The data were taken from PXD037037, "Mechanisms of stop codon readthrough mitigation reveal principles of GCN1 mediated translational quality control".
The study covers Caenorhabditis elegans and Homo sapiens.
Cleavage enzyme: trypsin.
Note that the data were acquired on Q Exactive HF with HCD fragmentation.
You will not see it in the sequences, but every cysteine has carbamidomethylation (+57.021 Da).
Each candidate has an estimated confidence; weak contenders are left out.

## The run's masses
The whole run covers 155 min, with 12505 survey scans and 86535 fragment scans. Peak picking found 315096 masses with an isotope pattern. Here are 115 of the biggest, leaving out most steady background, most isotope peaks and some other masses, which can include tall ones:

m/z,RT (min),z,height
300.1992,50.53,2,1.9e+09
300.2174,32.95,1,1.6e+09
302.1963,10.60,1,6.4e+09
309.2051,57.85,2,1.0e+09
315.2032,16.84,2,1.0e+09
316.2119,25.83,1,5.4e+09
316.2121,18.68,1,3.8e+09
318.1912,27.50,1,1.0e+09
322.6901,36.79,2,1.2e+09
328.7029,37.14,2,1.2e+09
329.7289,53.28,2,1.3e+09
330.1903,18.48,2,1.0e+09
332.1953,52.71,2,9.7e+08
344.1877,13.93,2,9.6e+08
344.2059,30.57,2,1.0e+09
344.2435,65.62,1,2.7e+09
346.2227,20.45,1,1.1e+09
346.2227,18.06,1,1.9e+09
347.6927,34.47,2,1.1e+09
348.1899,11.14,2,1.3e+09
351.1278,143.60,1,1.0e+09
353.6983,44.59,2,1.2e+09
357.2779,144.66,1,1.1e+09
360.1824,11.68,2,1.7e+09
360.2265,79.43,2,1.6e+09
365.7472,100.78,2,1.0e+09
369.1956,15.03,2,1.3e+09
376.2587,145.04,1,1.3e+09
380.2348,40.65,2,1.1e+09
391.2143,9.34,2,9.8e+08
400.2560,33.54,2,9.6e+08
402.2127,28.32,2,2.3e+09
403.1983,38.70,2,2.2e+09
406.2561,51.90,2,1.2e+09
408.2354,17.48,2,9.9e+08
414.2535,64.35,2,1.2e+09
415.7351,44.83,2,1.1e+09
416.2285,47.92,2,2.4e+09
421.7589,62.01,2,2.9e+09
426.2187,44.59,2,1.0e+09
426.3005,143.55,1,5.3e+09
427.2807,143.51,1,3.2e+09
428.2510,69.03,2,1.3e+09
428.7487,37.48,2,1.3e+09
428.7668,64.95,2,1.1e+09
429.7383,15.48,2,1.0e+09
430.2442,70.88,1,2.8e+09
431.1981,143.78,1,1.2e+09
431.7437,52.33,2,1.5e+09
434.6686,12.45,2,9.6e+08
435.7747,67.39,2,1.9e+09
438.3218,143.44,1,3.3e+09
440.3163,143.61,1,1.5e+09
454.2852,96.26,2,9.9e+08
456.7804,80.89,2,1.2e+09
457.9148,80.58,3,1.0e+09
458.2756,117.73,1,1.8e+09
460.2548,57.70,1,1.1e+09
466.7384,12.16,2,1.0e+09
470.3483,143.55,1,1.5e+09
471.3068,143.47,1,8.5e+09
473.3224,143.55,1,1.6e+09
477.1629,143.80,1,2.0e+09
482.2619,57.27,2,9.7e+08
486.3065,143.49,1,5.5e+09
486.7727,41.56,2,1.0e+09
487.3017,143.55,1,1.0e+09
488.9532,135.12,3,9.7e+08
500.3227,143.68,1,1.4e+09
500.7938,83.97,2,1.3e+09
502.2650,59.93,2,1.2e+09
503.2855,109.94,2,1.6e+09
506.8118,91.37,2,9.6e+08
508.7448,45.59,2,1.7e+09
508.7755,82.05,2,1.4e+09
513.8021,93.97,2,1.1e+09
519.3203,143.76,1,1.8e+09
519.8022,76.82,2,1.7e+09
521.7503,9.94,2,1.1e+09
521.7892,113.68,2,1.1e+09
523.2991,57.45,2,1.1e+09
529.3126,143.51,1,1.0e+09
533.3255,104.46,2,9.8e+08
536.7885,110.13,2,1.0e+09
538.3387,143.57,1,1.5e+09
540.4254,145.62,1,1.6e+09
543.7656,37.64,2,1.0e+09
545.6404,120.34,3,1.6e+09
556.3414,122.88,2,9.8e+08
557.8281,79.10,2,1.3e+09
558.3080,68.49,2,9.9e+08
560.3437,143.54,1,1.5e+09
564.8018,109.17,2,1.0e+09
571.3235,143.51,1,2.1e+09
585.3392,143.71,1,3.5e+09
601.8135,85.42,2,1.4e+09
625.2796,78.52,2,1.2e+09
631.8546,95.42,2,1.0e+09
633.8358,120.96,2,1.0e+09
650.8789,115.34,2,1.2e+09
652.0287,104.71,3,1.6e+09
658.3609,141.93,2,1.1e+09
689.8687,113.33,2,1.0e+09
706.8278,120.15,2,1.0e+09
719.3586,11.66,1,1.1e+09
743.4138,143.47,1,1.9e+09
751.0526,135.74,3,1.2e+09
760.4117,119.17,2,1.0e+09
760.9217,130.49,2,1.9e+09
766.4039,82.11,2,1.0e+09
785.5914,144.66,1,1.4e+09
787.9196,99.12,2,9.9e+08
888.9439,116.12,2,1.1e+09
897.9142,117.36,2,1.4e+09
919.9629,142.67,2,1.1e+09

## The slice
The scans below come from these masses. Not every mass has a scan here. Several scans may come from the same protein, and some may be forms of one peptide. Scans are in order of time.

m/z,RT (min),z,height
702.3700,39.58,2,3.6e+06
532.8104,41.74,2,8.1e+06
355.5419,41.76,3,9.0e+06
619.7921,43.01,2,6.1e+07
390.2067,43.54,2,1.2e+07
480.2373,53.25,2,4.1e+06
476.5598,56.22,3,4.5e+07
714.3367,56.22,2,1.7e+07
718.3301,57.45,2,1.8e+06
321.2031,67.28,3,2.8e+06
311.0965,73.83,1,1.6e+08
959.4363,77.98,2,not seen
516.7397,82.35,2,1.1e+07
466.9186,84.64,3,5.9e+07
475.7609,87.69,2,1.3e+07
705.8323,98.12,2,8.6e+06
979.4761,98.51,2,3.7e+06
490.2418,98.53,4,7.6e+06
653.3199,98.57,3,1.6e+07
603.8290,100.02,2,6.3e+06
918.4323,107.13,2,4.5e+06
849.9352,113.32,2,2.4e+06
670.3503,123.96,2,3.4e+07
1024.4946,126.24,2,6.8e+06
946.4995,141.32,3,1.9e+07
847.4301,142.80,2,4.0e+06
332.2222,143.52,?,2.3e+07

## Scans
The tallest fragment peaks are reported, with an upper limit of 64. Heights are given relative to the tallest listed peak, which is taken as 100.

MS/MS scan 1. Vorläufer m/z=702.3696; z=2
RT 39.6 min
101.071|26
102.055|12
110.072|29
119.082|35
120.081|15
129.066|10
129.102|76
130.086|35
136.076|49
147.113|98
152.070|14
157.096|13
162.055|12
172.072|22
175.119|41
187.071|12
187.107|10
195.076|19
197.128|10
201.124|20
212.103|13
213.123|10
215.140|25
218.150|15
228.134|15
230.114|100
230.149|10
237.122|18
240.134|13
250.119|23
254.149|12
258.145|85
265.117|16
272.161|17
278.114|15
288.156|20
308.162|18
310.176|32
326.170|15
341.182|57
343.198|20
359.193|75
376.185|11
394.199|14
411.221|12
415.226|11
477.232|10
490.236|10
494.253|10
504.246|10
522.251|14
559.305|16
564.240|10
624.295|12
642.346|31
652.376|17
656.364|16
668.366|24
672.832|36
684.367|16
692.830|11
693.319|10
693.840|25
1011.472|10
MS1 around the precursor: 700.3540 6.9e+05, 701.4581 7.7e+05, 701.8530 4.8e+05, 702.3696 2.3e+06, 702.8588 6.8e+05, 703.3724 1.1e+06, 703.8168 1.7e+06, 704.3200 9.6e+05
Matched peaks: nothing assigned
Possible peptides: unknown

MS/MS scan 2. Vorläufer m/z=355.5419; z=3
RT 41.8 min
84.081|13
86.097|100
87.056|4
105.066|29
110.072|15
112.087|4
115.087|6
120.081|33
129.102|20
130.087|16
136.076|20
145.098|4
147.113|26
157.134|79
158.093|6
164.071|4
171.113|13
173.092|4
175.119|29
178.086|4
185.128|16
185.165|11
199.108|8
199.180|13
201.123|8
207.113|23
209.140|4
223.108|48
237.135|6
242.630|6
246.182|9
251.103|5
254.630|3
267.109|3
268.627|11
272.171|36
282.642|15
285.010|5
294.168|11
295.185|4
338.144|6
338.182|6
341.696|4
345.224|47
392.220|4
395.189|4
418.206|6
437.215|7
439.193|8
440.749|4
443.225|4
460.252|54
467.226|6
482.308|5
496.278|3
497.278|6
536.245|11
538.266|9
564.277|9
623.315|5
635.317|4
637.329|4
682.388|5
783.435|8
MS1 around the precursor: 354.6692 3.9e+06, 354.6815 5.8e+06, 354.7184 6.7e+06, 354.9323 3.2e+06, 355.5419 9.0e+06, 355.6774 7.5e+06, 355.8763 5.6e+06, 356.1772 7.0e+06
Matched peaks:
y1 +K	147.113
y2 +V	246.182
y4 +HV	482.308
y6 +AE	682.388
y6^2	341.696
y7 +T	783.435
y7^2	392.220
y8^2 +P	440.749
y8^3	294.168
b2 +AL	185.128
y1-H2O	129.102
y1-NH3	130.087
a2	157.134
AEH internal	338.144
AEHV internal	437.215
TAEH internal	439.193
PTAEH internal	536.245
PTAEHV internal	635.317
immonium K-NH3	84.081
immonium L/I	86.097
immonium H	110.072
Possible peptides:
1. ALPTAEHVVK - 0.85
From: Pyruvate dehydrogenase E1 component subunit beta, mitochondrial (pdhb-1, O44451)

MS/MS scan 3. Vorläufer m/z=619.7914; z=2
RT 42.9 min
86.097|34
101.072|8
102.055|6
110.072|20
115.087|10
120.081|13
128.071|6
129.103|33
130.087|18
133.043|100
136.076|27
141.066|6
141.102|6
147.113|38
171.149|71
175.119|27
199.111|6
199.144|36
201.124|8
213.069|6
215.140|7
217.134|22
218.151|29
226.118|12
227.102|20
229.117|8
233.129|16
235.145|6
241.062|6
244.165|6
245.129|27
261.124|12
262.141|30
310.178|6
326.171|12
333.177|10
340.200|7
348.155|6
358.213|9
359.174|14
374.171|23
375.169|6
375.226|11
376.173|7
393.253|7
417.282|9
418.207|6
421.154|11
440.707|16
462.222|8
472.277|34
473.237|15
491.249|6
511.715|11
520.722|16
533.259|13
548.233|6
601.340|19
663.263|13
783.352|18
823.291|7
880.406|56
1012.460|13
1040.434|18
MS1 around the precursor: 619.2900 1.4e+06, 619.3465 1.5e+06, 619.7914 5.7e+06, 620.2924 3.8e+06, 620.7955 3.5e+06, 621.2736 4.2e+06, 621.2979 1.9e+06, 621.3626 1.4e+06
Matched peaks:
y1 +K	147.113
y2 +A	218.151
y3 +D	333.177
y4 +E	462.222
y5 +A	533.259
y7 +YS	783.352
y8 +P	880.406
y8^2	440.707
y9 +C	1040.434
y9^2	520.722
b2 +VV	199.144
b3 +C	359.174
y1-H2O	129.103
y1-NH3	130.087
y2-NH3	201.124
y9-H2O^2	511.715
a2	171.149
PYS internal	348.155
CPY internal	421.154
PYSAE internal	548.233
PYSAED internal	663.263
immonium E	102.055
immonium C(cam)	133.043
immonium Y	136.076
Possible peptides:
1. VVCPYSAEDAK - 0.99
From: Pyruvate dehydrogenase E1 component subunit beta, mitochondrial (pdhb-1, O44451)

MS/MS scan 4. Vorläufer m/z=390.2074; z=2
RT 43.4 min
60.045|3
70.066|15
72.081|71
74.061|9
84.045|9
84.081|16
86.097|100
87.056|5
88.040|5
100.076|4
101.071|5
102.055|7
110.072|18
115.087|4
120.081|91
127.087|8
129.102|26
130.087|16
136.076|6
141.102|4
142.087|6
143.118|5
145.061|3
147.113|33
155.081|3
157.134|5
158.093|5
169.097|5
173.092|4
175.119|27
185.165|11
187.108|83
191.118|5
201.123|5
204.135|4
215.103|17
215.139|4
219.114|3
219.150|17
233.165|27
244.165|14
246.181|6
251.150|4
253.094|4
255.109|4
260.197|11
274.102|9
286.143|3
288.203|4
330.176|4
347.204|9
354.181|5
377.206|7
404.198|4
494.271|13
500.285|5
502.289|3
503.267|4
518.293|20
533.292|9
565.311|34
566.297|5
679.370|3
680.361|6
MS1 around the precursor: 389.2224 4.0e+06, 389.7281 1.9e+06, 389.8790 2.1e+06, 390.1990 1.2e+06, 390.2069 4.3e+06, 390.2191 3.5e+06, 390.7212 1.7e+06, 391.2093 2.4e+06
Matched peaks:
y1 +R	175.119
y3 +TA	347.204
y4 +F	494.271
y5 +A	565.311
b2 +DV	215.103
b3 +A	286.143
y1-NH3	158.093
y3-NH3	330.176
a1	88.040
a2	187.108
TA-H2O internal	155.081
TA internal	173.092
AF-CO internal	191.118
AF internal	219.114
immonium V	72.081
immonium T	74.061
immonium F	120.081
Possible peptides:
1. DVAFTAR - 0.90
From: Delta(3,5)-Delta(2,4)-dienoyl-CoA isomerase, mitochondrial (CELE_Y25C1A.13, Q9TYL2)

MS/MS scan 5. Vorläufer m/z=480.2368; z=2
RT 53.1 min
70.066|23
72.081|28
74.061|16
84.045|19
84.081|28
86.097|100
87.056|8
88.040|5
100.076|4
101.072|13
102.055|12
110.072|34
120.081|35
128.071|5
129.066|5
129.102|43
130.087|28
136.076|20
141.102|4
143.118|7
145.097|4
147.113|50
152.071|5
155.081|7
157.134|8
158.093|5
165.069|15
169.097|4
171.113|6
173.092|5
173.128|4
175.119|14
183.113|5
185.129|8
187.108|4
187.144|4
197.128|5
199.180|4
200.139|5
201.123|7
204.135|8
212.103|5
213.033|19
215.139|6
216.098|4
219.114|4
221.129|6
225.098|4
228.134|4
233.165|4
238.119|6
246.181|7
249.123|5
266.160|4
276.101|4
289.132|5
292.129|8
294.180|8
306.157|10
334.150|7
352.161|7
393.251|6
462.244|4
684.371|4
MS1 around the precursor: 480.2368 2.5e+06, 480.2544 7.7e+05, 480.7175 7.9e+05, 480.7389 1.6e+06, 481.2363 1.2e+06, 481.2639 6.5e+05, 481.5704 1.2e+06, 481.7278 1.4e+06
Matched peaks:
y1 +K	147.113
y2 +V	246.181
y3 +F	393.251
y6 +GYA	684.371
b2 +M[Oxidation]Q	276.101
y1-H2O	129.102
y1-NH3	130.087
b2-CH4SO	212.103
GYA internal	292.129
immonium V	72.081
immonium Q-NH3	84.045
immonium K-NH3	84.081
immonium Q	101.072
immonium F	120.081
immonium Y	136.076
Possible peptides:
1. M[Oxidation]QGYAFVK - 0.95
From: Cytotoxic granule-associated RNA binding protein tiar-1 (tiar-1, Q95QV8)

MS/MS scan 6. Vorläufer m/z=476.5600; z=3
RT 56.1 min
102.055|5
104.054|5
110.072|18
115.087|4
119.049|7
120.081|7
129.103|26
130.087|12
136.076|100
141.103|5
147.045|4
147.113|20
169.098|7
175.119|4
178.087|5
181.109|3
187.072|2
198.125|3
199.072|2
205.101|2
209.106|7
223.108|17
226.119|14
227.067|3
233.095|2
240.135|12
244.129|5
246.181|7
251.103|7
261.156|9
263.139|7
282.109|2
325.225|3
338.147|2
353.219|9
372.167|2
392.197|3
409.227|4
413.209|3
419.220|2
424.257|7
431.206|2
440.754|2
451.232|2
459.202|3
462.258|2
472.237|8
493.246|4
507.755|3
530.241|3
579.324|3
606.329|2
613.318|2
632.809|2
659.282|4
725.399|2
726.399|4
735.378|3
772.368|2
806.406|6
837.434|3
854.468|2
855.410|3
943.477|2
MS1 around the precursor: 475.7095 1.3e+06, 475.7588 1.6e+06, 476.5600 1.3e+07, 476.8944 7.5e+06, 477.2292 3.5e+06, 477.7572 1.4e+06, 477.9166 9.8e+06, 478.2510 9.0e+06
Matched peaks:
y1 +K	147.113
y2 +N	261.156
y3 +M	392.197
y4 +T	493.246
y5 +I	606.329
y6 +E	735.378
y7 +A	806.406
y8 +H	943.477
y8^2	472.237
y9^2 +A	507.755
y11^2 +SY	632.809
b2 +YS	251.103
y1-H2O	129.103
y1-NH3	130.087
y2-NH3	244.129
b2-H2O	233.095
b6-H2O^2	338.147
a2	223.108
AH-CO internal	181.109
AH internal	209.106
YAH internal	372.167
HAEI internal	451.232
SYAH internal	459.202
immonium E	102.055
immonium M	104.054
immonium H	110.072
immonium Y	136.076
Possible peptides:
1. YSYAHAEITMNK - 0.99
From: NADH dehydrogenase [ubiquinone] flavoprotein 3, mitochondrial (nduv-3, Q95XG6)

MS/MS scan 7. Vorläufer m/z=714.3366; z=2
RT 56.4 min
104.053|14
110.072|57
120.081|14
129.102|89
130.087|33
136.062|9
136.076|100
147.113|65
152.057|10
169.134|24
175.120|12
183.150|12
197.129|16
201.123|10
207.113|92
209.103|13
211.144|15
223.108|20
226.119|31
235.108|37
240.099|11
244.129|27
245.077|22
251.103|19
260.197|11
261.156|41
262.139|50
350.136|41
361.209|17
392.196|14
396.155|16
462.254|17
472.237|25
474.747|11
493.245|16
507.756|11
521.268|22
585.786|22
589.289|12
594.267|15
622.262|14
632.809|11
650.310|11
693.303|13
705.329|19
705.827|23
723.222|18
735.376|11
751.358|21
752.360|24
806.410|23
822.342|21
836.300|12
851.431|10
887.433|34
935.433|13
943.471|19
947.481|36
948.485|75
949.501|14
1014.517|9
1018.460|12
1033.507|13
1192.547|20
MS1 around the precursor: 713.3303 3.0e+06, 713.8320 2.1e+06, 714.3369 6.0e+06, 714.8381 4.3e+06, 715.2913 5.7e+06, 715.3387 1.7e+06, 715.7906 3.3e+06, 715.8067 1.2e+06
The same neutral mass as scan 6, in a different charge state and at about the same time. Recurring here: scan 6's y3, y4, y6, y7, y8, y8^2, y9^2 and y11^2.
Matched peaks:
y1 +K	147.113
y2 +N	261.156
y3 +M	392.196
y4 +T	493.245
y6 +EI	735.376
y7 +A	806.410
y8 +H	943.471
y8^2	472.237
y9 +A	1014.517
y9^2	507.756
y10^2 +Y	589.289
y11^2 +S	632.809
b2 +YS	251.103
b5 +YAH	622.262
b6 +A	693.303
b7 +E	822.342
b8 +I	935.433
y1-H2O	129.102
y1-NH3	130.087
y2-NH3	244.129
b3-H2O	396.155
b9-H2O	1018.460
a2	223.108
a5	594.267
prec-H2O^2	705.329
prec-NH3^2	705.827
YA-CO internal	207.113
AH internal	209.103
YA internal	235.108
immonium M	104.053
immonium H	110.072
immonium Y	136.076
Possible peptides:
1. YSYAHAEITMNK - 0.99
From: NADH dehydrogenase [ubiquinone] flavoprotein 3, mitochondrial (nduv-3, Q95XG6)

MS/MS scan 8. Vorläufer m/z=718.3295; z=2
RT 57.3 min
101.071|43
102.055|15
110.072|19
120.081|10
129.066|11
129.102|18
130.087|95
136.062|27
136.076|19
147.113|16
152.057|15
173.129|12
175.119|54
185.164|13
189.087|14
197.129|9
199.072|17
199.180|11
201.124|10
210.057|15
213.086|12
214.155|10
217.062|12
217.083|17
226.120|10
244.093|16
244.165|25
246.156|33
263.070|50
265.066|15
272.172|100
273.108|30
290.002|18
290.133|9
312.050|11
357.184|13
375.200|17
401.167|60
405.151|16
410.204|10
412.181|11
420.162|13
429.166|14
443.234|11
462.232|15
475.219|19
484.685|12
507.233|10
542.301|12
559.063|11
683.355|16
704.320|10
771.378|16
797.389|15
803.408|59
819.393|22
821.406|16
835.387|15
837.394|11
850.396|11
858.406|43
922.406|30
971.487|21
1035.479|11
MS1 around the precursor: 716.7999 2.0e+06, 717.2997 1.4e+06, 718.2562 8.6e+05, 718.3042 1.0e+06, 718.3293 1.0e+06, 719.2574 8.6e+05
Matched peaks: nothing assigned
Possible peptides: unidentified

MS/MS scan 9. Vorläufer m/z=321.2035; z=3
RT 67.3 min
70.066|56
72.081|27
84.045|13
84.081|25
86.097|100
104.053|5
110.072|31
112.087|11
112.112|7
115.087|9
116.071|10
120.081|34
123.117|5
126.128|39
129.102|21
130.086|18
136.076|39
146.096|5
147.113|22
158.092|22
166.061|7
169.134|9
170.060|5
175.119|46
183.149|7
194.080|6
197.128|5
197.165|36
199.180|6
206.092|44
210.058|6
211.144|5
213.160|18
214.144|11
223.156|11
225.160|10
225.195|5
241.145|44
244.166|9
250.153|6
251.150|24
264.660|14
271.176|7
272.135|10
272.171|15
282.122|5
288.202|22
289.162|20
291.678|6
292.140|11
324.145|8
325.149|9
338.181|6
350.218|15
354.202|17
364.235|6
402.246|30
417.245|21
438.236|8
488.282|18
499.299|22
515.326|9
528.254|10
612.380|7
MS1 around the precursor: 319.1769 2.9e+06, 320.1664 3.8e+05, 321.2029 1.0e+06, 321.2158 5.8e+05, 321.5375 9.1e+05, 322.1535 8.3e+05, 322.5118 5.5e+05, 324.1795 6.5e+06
Matched peaks:
y1 +R	175.119
y2 +N	289.162
y3 +I	402.246
y4 +P	499.299
y4^2	250.153
y5 +I	612.380
b2 +VL	213.160
b3 +H	350.218
y1-NH3	158.092
y2-NH3	272.135
LHI internal	364.235
immonium P	70.066
immonium V	72.081
immonium L/I	86.097
immonium H	110.072
immonium R-NH3	112.087
Possible peptides:
1. VLHIPINR - 0.99
From: Phospholipase (pld-1, G5EDU3)

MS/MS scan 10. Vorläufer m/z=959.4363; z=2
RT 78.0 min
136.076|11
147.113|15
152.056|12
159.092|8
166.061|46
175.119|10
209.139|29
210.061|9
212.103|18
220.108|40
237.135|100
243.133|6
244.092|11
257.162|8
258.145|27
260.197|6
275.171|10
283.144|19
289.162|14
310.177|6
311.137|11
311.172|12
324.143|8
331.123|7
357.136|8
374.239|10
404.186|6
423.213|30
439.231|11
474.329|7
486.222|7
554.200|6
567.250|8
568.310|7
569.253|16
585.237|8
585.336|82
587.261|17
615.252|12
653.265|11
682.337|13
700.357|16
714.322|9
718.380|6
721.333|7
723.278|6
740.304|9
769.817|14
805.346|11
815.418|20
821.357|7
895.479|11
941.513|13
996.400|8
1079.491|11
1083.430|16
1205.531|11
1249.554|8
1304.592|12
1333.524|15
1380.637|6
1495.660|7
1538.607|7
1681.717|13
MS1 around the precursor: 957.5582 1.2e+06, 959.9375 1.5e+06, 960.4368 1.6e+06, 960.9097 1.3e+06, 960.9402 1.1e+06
Matched peaks:
y1 +K	147.113
y2 +Q	275.171
y3 +V	374.239
y5 +PN	585.336
y6 +D	700.357
y9 +TYD	1079.491
y12 +DSV	1380.637
y13 +D	1495.660
y14 +W	1681.717
b2 +VH	237.135
b3 +W	423.213
b5 +DD	653.265
b6 +S	740.304
b11	1333.524
y2-H2O	257.162
y2-NH3	258.145
y5-NH3	568.310
b7-H2O	821.357
a2	209.139
PN internal	212.103
PNV internal	311.172
HW internal	324.143
PNVQ internal	439.231
HWDD internal	554.200
immonium Y	136.076
immonium W	159.092
Possible peptides:
1. VHWDDSVTYDDPNVQK - 0.99
From: Methylmalonic aciduria type A homolog, mitochondrial (mmaa-1, Q22111)
Probable co-eluting peptide: YFAPGSDVSDAQDYDGGR (2+, m/z 960.41): y1 175.119, y3 289.162, b2 311.137, y4 404.186, y5 567.250, y9 996.400, y10 1083.430

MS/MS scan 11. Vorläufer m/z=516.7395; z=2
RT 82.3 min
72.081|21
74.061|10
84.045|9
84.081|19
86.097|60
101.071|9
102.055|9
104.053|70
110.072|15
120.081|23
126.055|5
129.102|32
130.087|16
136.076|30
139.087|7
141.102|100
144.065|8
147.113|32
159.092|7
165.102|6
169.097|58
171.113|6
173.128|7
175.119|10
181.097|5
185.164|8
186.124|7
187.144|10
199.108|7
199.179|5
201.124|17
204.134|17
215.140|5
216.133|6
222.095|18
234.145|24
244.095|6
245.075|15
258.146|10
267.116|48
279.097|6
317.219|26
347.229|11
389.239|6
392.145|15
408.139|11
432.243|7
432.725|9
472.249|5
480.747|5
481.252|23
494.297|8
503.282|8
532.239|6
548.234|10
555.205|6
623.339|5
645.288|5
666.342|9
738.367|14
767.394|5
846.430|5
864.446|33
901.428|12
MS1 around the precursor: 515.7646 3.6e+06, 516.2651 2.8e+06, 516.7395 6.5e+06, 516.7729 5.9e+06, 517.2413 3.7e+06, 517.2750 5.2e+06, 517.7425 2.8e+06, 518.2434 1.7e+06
Matched peaks:
y1 +K	147.113
y2 +S	234.145
y3 +L	347.229
y4 +F	494.297
y5 +E	623.339
y6 +D	738.367
y7 +Y	901.428
y1-H2O	129.102
y1-NH3	130.087
y2-H2O	216.133
a2	267.116
DEF internal	392.145
YDE internal	408.139
YDEF internal	555.205
immonium E-H2O	84.045
immonium K-NH3	84.081
immonium L/I	86.097
immonium E	102.055
immonium M	104.053
immonium F	120.081
immonium Y	136.076
Possible peptides:
1. MYDEFLSK - 0.99
From: cAMP-dependent protein kinase regulatory subunit (kin-2, P30625)

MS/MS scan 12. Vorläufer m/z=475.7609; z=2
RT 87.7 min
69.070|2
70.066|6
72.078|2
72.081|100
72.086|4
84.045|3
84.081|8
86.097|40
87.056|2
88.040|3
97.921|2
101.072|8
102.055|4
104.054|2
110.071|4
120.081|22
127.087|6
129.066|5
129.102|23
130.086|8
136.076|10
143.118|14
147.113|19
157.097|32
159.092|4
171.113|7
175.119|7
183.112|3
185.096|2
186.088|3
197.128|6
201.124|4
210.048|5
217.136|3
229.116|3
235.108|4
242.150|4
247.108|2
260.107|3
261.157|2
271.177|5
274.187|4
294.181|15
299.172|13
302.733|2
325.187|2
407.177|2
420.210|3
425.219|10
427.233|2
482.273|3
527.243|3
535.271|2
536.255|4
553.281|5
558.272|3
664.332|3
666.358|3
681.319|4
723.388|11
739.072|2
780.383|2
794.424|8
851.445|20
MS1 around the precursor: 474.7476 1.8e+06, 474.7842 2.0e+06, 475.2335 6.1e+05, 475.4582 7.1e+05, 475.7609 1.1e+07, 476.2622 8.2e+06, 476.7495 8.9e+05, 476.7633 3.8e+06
Matched peaks: nothing assigned
Possible peptides: no confident match

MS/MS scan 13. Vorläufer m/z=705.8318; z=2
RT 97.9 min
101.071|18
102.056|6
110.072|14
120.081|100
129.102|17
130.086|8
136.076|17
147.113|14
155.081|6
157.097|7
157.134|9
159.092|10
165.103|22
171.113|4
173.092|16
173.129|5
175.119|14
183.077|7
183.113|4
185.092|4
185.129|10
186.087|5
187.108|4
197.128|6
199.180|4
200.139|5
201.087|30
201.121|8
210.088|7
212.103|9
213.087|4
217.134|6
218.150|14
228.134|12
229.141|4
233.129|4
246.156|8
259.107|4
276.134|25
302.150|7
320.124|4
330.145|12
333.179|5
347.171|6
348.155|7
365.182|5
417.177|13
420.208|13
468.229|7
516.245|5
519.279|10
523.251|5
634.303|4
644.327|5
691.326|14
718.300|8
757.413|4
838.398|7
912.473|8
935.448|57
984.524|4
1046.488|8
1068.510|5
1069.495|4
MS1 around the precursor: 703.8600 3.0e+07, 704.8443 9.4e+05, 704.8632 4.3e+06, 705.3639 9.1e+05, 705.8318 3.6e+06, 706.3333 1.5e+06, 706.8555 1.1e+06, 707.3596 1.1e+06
Matched peaks:
y1 +K	147.113
y2 +A	218.150
y3 +D	333.179
y4 +S	420.208
y5 +V	519.279
y6 +D	634.303
y7 +G	691.326
y8 +F	838.398
y9 +P	935.448
y9^2	468.229
b2 +EA	201.087
b3 +F	348.155
y1-H2O	129.102
y1-NH3	130.086
y2-H2O	200.139
y2-NH3	201.121
y10-NH3	1046.488
y10-H2O^2	523.251
b2-H2O	183.077
b3-H2O	330.145
a1	102.056
a2	173.092
VS internal	187.108
FQ internal	276.134
PFG internal	302.150
FGD internal	320.124
AFQ internal	347.171
PFGD internal	417.177
PFGDV internal	516.245
immonium Q	101.071
immonium F	120.081
Possible peptides:
1. EAFQPFGDVSDAK - 0.99
From: Cytotoxic granule-associated RNA binding protein tiar-1 (tiar-1, Q95QV8)

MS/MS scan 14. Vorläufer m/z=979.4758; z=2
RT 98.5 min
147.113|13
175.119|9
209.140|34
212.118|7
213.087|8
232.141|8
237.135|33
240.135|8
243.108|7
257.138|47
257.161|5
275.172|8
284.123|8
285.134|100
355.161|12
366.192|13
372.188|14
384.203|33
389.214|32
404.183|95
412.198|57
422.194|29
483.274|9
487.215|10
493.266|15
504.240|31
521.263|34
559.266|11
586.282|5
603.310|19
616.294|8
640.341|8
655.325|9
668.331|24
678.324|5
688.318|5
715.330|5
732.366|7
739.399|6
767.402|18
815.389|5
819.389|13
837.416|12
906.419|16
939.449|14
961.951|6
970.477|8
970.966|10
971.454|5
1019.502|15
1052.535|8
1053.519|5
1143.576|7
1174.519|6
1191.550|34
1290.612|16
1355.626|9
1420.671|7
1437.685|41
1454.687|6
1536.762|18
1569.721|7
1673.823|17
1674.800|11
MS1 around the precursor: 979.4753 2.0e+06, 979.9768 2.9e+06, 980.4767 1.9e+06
Matched peaks:
y1 +K	147.113
y2 +Q	275.172
y3 +N	389.214
y4 +D	504.240
y5 +V	603.310
y7 +SE	819.389
y8 +S	906.419
y9 +L	1019.502
y11 +GD	1191.550
y12 +V	1290.612
y13 +F	1437.685
y14 +V	1536.762
y15 +H	1673.823
y15^2	837.416
b2 +HF	285.134
b3 +H	422.194
b4 +V	521.263
b5 +F	668.331
b6 +V	767.402
b8 +GD	939.449
b9 +L	1052.535
b12 +SSE	1355.626
b12^2	678.324
b14 +VD	1569.721
y2-H2O	257.161
y3-NH3	372.188
y4-NH3	487.215
y5-NH3	586.282
y6-NH3	715.330
y11-NH3	1174.519
y13-NH3	1420.671
b3-H2O	404.183
a2	257.138
a4	493.266
a6	739.399
prec-H2O^2	970.477
prec-NH3^2	970.966
HV-CO internal	209.140
HV internal	237.135
NQ internal	243.108
FHV internal	384.203
HVFV internal	483.274
Possible peptides:
1. HFHVFVGDLSSEVDNQK - 0.99
From: Cytotoxic granule-associated RNA binding protein tiar-1 (tiar-1, Q95QV8)

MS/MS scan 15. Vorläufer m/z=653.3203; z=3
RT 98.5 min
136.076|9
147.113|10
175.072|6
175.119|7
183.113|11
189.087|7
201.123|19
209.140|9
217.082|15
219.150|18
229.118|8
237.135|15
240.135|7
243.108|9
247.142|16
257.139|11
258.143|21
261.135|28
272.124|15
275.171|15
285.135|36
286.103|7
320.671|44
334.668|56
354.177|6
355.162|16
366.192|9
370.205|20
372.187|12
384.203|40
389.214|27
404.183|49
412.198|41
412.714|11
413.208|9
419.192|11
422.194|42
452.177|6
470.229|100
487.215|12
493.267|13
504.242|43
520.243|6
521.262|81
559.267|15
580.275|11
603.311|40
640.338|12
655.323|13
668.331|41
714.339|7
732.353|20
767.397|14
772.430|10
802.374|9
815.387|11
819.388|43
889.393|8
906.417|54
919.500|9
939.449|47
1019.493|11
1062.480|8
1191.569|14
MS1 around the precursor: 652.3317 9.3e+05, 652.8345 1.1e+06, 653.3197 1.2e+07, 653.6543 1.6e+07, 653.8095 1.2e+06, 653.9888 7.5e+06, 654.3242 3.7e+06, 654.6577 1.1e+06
The same neutral mass as scan 14, at another charge and at about the same time. The peaks in common include scan 14's y1, y2, y3, y4, y5, y7, y8 and y9.
Matched peaks:
y1 +K	147.113
y2 +Q	275.171
y3 +N	389.214
y4 +D	504.242
y5 +V	603.311
y6 +E	732.353
y7 +S	819.388
y8 +S	906.417
y9 +L	1019.493
b2 +HF	285.135
b3 +H	422.194
b4 +V	521.262
b4^2	261.135
b5 +F	668.331
b5^2	334.668
b6 +V	767.397
b6^2	384.203
b7^2 +G	412.714
b8 +D	939.449
b8^2	470.229
y2-NH3	258.143
y3-NH3	372.187
y4-NH3	487.215
y6-H2O	714.339
y8-NH3	889.393
b3-H2O	404.183
a2	257.139
a4	493.267
a5	640.338
SS internal	175.072
LS-H2O internal	183.113
SE-CO internal	189.087
LS internal	201.123
HV-CO internal	209.140
SE internal	217.082
VF-CO internal	219.150
DL internal	229.118
HV internal	237.135
NQ internal	243.108
VF internal	247.142
VGD internal	272.124
FVGD internal	419.192
Possible peptides:
1. HFHVFVGDLSSEVDNQK - 0.99
From: Cytotoxic granule-associated RNA binding protein tiar-1 (tiar-1, Q95QV8)

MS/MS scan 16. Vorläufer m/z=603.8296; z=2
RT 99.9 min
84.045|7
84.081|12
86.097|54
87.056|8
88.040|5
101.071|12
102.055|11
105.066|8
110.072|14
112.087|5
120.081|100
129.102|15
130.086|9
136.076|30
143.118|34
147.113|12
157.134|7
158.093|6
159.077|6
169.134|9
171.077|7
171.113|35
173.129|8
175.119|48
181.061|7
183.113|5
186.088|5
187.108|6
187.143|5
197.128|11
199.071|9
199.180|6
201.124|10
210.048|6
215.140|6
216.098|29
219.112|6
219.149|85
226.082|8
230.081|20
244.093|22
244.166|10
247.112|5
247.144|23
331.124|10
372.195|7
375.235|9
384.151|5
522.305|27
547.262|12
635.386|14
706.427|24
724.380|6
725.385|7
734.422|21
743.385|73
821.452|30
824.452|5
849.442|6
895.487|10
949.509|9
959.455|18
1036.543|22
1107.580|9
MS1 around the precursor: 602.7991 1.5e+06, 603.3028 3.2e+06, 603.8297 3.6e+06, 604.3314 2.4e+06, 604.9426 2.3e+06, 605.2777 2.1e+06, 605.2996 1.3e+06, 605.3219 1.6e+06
Matched peaks:
y1 +R	175.119
y3 +SI	375.235
y4 +F	522.305
y5 +I	635.386
y6 +A	706.427
y7 +D	821.452
y8 +Q	949.509
y9 +S	1036.543
y10 +A	1107.580
b2 +VA	171.113
y1-NH3	158.093
a2	143.118
SQD internal	331.124
immonium Q-NH3	84.045
immonium L/I	86.097
immonium D	88.040
immonium Q	101.071
immonium R-NH3	112.087
immonium F	120.081
Possible peptides:
1. VASQDAIFSIR - 0.99
From: Delta(3,5)-Delta(2,4)-dienoyl-CoA isomerase, mitochondrial (CELE_Y25C1A.13, Q9TYL2)

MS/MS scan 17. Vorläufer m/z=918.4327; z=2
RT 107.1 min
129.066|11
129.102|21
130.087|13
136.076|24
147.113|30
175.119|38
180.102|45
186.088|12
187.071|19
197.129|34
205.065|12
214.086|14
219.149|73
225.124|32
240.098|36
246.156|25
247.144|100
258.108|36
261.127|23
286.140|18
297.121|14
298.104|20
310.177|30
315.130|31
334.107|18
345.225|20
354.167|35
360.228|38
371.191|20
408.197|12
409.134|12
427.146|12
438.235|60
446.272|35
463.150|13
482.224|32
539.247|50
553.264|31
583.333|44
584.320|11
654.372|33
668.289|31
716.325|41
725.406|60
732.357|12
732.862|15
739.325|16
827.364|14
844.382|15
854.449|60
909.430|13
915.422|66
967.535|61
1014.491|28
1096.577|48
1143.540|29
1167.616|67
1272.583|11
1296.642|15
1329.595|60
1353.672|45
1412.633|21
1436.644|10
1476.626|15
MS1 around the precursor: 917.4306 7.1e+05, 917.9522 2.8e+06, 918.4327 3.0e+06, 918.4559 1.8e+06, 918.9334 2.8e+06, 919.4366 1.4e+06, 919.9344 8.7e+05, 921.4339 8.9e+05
Matched peaks:
y1 +K	147.113
y2 +Y	310.177
y4 +GA	438.235
y5 +D	553.264
y6 +Y	716.325
y7 +Q	844.382
y8 +A	915.422
y9 +V	1014.491
y10 +E	1143.540
y11 +E	1272.583
y12 +G	1329.595
y13 +M[Oxidation]	1476.626
b2 +VF	247.144
b3 +L	360.228
y1-H2O	129.102
y1-NH3	130.087
y7-NH3	827.364
y13-CH4SO	1412.633
a2	219.149
prec-H2O^2	909.430
M[Oxidation]GE internal	334.107
FLM[Oxidation] internal	408.197
M[Oxidation]GEE internal	463.150
immonium Y	136.076
Possible peptides:
1. VFLM[Oxidation]GEEVAQYDGAYK - 0.99
From: Pyruvate dehydrogenase E1 component subunit beta, mitochondrial (pdhb-1, O44451)

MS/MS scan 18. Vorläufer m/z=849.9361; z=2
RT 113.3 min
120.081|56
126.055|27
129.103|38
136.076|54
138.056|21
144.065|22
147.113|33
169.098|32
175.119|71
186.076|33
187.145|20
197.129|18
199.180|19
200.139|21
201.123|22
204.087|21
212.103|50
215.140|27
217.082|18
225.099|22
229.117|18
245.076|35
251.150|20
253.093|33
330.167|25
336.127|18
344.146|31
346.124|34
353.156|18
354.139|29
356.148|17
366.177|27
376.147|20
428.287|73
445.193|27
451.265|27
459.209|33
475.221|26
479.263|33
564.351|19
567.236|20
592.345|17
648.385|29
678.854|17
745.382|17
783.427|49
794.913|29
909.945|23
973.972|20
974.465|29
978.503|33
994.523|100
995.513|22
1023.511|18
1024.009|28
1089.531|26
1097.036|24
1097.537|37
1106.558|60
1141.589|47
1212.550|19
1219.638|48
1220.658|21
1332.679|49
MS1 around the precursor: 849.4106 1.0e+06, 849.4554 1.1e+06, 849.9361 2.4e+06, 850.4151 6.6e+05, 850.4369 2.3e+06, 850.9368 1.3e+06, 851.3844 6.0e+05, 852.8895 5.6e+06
Matched peaks:
y1 +K	147.113
y4 +PIA	428.287
y7 +PEE	783.427
y9 +PN	994.523
y10 +F	1141.589
b2 +LT	215.140
b3 +D	330.167
b4 +E	459.209
y1-H2O	129.103
y2-H2O	200.139
y2-NH3	201.123
b2-H2O	197.129
a2	187.145
DEV internal	344.146
TDE internal	346.124
PEE internal	356.148
TDEV internal	445.193
immonium F	120.081
Possible peptides:
1. LTDEVFPNPEEPIAK - 0.99
From: Tudor domain-containing protein (ekl-1, Q19731)

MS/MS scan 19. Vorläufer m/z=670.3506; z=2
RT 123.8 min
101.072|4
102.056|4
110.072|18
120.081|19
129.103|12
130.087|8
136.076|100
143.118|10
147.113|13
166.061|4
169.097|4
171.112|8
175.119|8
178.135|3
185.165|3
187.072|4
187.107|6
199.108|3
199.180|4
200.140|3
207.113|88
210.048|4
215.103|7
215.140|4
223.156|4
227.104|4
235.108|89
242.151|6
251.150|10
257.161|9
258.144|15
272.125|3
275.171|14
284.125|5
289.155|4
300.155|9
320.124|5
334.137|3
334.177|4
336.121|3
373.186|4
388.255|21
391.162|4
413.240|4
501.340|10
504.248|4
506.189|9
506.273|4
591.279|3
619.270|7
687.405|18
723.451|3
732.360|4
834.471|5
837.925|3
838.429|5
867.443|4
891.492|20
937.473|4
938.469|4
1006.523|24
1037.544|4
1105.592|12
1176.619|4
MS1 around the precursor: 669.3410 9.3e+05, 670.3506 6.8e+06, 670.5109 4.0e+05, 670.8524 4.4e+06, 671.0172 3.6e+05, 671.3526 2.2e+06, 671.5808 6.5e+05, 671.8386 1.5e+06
Matched peaks:
y1 +K	147.113
y2 +Q	275.171
y3 +L	388.255
y4 +I	501.340
y6 +GE	687.405
y7 +F	834.471
y8 +G	891.492
y9 +D	1006.523
y10 +V	1105.592
y11 +A	1176.619
b2 +YA	235.108
b3 +V	334.177
y1-H2O	129.103
y1-NH3	130.087
y2-H2O	257.161
y2-NH3	258.144
a2	207.113
AV-CO internal	143.118
AV internal	171.112
GE internal	187.072
VD-CO internal	187.107
VD internal	215.103
LQ internal	242.151
VDG internal	272.125
GEI internal	300.155
DGF internal	320.124
FGE internal	334.137
GFGE internal	391.162
GEIL internal	413.240
immonium Q	101.072
immonium E	102.056
immonium F	120.081
immonium Y	136.076
Possible peptides:
1. YAVDGFGEILQK - 0.99
From: Serpentine Receptor, class T (CELE_F29B9.8, Q9GYI7)

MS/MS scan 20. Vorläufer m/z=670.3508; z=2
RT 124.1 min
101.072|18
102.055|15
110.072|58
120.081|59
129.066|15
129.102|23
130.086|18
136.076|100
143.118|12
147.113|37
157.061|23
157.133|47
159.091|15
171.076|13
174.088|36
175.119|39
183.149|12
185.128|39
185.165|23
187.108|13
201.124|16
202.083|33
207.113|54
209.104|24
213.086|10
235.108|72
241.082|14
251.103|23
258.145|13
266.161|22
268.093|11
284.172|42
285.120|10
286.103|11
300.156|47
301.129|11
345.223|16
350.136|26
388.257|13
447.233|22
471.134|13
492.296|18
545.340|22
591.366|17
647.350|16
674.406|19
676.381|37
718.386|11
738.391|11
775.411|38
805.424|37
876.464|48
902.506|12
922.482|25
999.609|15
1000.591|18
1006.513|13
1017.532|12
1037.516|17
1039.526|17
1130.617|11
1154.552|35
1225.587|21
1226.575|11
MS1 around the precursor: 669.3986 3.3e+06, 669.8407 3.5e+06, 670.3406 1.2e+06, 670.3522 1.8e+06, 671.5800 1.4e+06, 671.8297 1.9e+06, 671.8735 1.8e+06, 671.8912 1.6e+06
Same precursor as scan 19 and at about the same time. Recurring here: scan 19's b2, y1, y3 and y9.
Matched peaks:
y1 +K	147.113
y3 +LQ	388.257
y9	1006.513
b2 +YA	235.108
y1-H2O	129.102
y1-NH3	130.086
y2-NH3	258.145
a2	207.113
GEI internal	300.156
immonium Q	101.072
immonium E	102.055
immonium F	120.081
immonium Y	136.076
Possible peptides:
1. YAVDGFGEILQK - 0.90
From: Serpentine Receptor, class T (CELE_F29B9.8, Q9GYI7)

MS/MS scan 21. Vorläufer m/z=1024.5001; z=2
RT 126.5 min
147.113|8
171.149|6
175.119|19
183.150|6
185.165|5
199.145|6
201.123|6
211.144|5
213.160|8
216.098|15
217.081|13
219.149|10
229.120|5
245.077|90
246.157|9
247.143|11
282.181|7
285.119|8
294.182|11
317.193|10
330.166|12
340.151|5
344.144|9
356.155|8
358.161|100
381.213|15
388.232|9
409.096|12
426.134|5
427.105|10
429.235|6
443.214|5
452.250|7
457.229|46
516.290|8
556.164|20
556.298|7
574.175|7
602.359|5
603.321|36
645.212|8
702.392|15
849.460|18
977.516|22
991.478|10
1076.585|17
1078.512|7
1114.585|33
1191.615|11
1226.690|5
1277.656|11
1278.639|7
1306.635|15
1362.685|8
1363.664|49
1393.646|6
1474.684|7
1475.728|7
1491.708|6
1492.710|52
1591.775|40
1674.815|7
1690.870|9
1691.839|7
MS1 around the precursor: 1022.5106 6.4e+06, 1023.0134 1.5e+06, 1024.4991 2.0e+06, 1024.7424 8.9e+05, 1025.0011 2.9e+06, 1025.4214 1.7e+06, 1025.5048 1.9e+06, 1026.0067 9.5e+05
Matched peaks:
y1 +K	147.113
y2 +F	294.182
y9	991.478
y10 +S	1078.512
y12 +VE	1306.635
y13 +S	1393.646
y16 +PLA	1674.815
b2 +NT	216.098
b3-H2O	285.119
b4-H2O	356.155
Possible peptides:
1. NTSAPLASVESPGEVEDAFK - 0.90
From: Phospholipase (pld-1, G5EDU3)

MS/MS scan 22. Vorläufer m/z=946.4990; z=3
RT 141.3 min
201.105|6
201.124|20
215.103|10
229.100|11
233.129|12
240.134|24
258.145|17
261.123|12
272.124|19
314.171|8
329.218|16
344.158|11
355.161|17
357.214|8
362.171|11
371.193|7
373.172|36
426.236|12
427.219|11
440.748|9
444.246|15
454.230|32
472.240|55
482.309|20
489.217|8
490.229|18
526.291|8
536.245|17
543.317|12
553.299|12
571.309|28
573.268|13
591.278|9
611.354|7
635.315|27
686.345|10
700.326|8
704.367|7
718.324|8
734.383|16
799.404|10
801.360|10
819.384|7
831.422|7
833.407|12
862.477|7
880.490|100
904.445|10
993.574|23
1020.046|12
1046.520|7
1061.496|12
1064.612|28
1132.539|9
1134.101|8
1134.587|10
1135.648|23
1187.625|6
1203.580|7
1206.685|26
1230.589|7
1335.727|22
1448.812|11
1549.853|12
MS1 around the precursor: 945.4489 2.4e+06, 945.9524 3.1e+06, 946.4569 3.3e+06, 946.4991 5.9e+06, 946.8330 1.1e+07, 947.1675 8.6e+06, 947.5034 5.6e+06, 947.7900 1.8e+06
Matched peaks:
y4	482.309
y5 +E	611.354
y8 +PTA	880.490
y8^2	440.748
y9 +L	993.574
y10 +A	1064.612
y11 +A	1135.648
y12 +A	1206.685
y13 +E	1335.727
y14 +L	1448.812
y15 +T	1549.853
y19^2	1020.046
y21^2 +PM	1134.101
b2 +VT	201.124
b3 +G	258.145
b4 +V	357.214
b5 +D	472.240
b6 +V	571.309
b8 +PM	799.404
y8-H2O	862.477
b3-H2O	240.134
b5-H2O	454.230
b6-H2O	553.299
a4	329.218
a5	444.246
a6	543.317
PM-CO internal	201.105
VD internal	215.103
PM internal	229.100
PY-CO internal	233.129
PY internal	261.123
GVD internal	272.124
VDV internal	314.171
PYT-H2O internal	344.158
PYT internal	362.171
GVDV internal	371.193
TGVD internal	373.172
PMPY internal	489.217
PYTQ internal	490.229
PTAEH internal	536.245
PYTQT internal	591.278
PTAEHV internal	635.315
PYTQTL internal	704.367
PMPYTQ internal	718.324
Possible peptides:
1. VTGVDVPMPYTQTLEAAALPTAEHVVK - 0.99
From: Pyruvate dehydrogenase E1 component subunit beta, mitochondrial (pdhb-1, O44451)

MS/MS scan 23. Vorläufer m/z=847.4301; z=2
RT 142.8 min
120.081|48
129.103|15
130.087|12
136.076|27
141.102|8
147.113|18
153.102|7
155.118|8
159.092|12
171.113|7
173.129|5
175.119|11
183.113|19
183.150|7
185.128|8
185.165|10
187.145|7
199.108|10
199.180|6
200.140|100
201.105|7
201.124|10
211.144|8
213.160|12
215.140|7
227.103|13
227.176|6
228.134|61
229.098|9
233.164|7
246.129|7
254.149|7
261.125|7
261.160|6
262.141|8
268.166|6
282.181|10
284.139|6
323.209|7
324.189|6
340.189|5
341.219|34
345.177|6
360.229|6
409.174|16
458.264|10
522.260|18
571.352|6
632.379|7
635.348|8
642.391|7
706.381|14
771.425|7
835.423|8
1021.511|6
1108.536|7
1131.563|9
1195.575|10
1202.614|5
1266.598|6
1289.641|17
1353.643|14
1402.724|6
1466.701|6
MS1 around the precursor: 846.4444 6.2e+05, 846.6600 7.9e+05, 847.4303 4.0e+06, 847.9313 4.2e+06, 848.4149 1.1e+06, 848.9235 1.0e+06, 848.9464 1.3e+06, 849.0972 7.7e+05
Matched peaks:
y1 +K	147.113
y2 +D	262.141
y3 +M[Oxidation]	409.174
y4 +L	522.260
y5 +L	635.348
y6 +A	706.381
y7 +E	835.423
y8 +W	1021.511
y9 +S	1108.536
y10 +S	1195.575
y11 +A	1266.598
y12 +S	1353.643
b2 +NL	228.134
b3 +L	341.219
y1-H2O	129.103
y1-NH3	130.087
y3-CH4SO	345.177
y4-CH4SO	458.264
y7-CH4SO	771.425
y10-CH4SO	1131.563
y11-CH4SO	1202.614
y12-CH4SO	1289.641
y13-CH4SO	1402.724
b3-H2O	323.209
b3-NH3	324.189
a2	200.140
LS-CO internal	173.129
LS-H2O internal	183.113
AL internal	185.128
LL-CO internal	199.180
LS internal	201.124
LL internal	227.176
LM[Oxidation] internal	261.125
immonium W	159.092
Possible peptides:
1. NLLSASSWEALLM[Oxidation]DK - 0.99
From: DUF19 domain-containing protein (CELE_F53H4.2, Q93778)

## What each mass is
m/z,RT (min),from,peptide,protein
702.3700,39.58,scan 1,unlabelled,-
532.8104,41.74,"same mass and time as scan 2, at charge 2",ALPTAEHVVK,pdhb-1
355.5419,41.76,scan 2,ALPTAEHVVK,pdhb-1
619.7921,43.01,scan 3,VVCPYSAEDAK,pdhb-1
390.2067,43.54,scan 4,DVAFTAR,"Delta(3,5)-Delta(2,4)-dienoyl-CoA isomerase, mitochondrial (Q9TYL2)"
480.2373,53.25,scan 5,M[Oxidation]QGYAFVK,tiar-1
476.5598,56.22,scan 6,YSYAHAEITMNK,nduv-3
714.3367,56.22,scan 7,YSYAHAEITMNK,nduv-3
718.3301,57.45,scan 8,unlabelled,-
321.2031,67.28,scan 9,VLHIPINR,pld-1
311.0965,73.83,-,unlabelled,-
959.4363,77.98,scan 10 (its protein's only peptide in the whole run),VHWDDSVTYDDPNVQK,mmaa-1 (rests on one peptide)
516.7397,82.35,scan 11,MYDEFLSK,kin-2
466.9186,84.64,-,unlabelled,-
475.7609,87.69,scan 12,unlabelled,-
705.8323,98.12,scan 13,EAFQPFGDVSDAK,tiar-1
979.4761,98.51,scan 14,HFHVFVGDLSSEVDNQK,tiar-1
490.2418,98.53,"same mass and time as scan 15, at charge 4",HFHVFVGDLSSEVDNQK,tiar-1
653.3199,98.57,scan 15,HFHVFVGDLSSEVDNQK,tiar-1
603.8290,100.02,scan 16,VASQDAIFSIR,"Delta(3,5)-Delta(2,4)-dienoyl-CoA isomerase, mitochondrial (Q9TYL2)"
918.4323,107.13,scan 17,VFLM[Oxidation]GEEVAQYDGAYK,pdhb-1
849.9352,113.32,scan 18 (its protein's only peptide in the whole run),LTDEVFPNPEEPIAK,ekl-1 (rests on one peptide)
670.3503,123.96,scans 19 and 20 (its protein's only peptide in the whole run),YAVDGFGEILQK,"Serpentine Receptor, class T (Q9GYI7) (rests on one peptide)"
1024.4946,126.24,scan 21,NTSAPLASVESPGEVEDAFK,pld-1
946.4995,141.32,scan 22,VTGVDVPMPYTQTLEAAALPTAEHVVK,pdhb-1
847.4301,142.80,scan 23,NLLSASSWEALLM[Oxidation]DK,DUF19 domain-containing protein (Q93778)
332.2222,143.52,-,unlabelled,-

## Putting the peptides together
- Scans 2, 3, 17 and 22: 4 peptides of Pyruvate dehydrogenase E1 component subunit beta, mitochondrial (pdhb-1, O44451). These scans cover residues 45-60, 166-176 and 317-343 of its 352 residues.
- Scans 4 and 16: 2 peptides of Delta(3,5)-Delta(2,4)-dienoyl-CoA isomerase, mitochondrial (CELE_Y25C1A.13, Q9TYL2). These scans cover residues 158-168 and 196-202 of its 297 residues.
- Scans 5, 13, 14 and 15: 3 peptides of Cytotoxic granule-associated RNA binding protein tiar-1 (tiar-1, Q95QV8). These scans cover residues 134-150, 153-165 and 274-281 of its 408 residues.
- Scans 9 and 21: 2 peptides of Phospholipase (pld-1, G5EDU3). These scans cover residues 275-294 and 365-372 of its 1427 residues.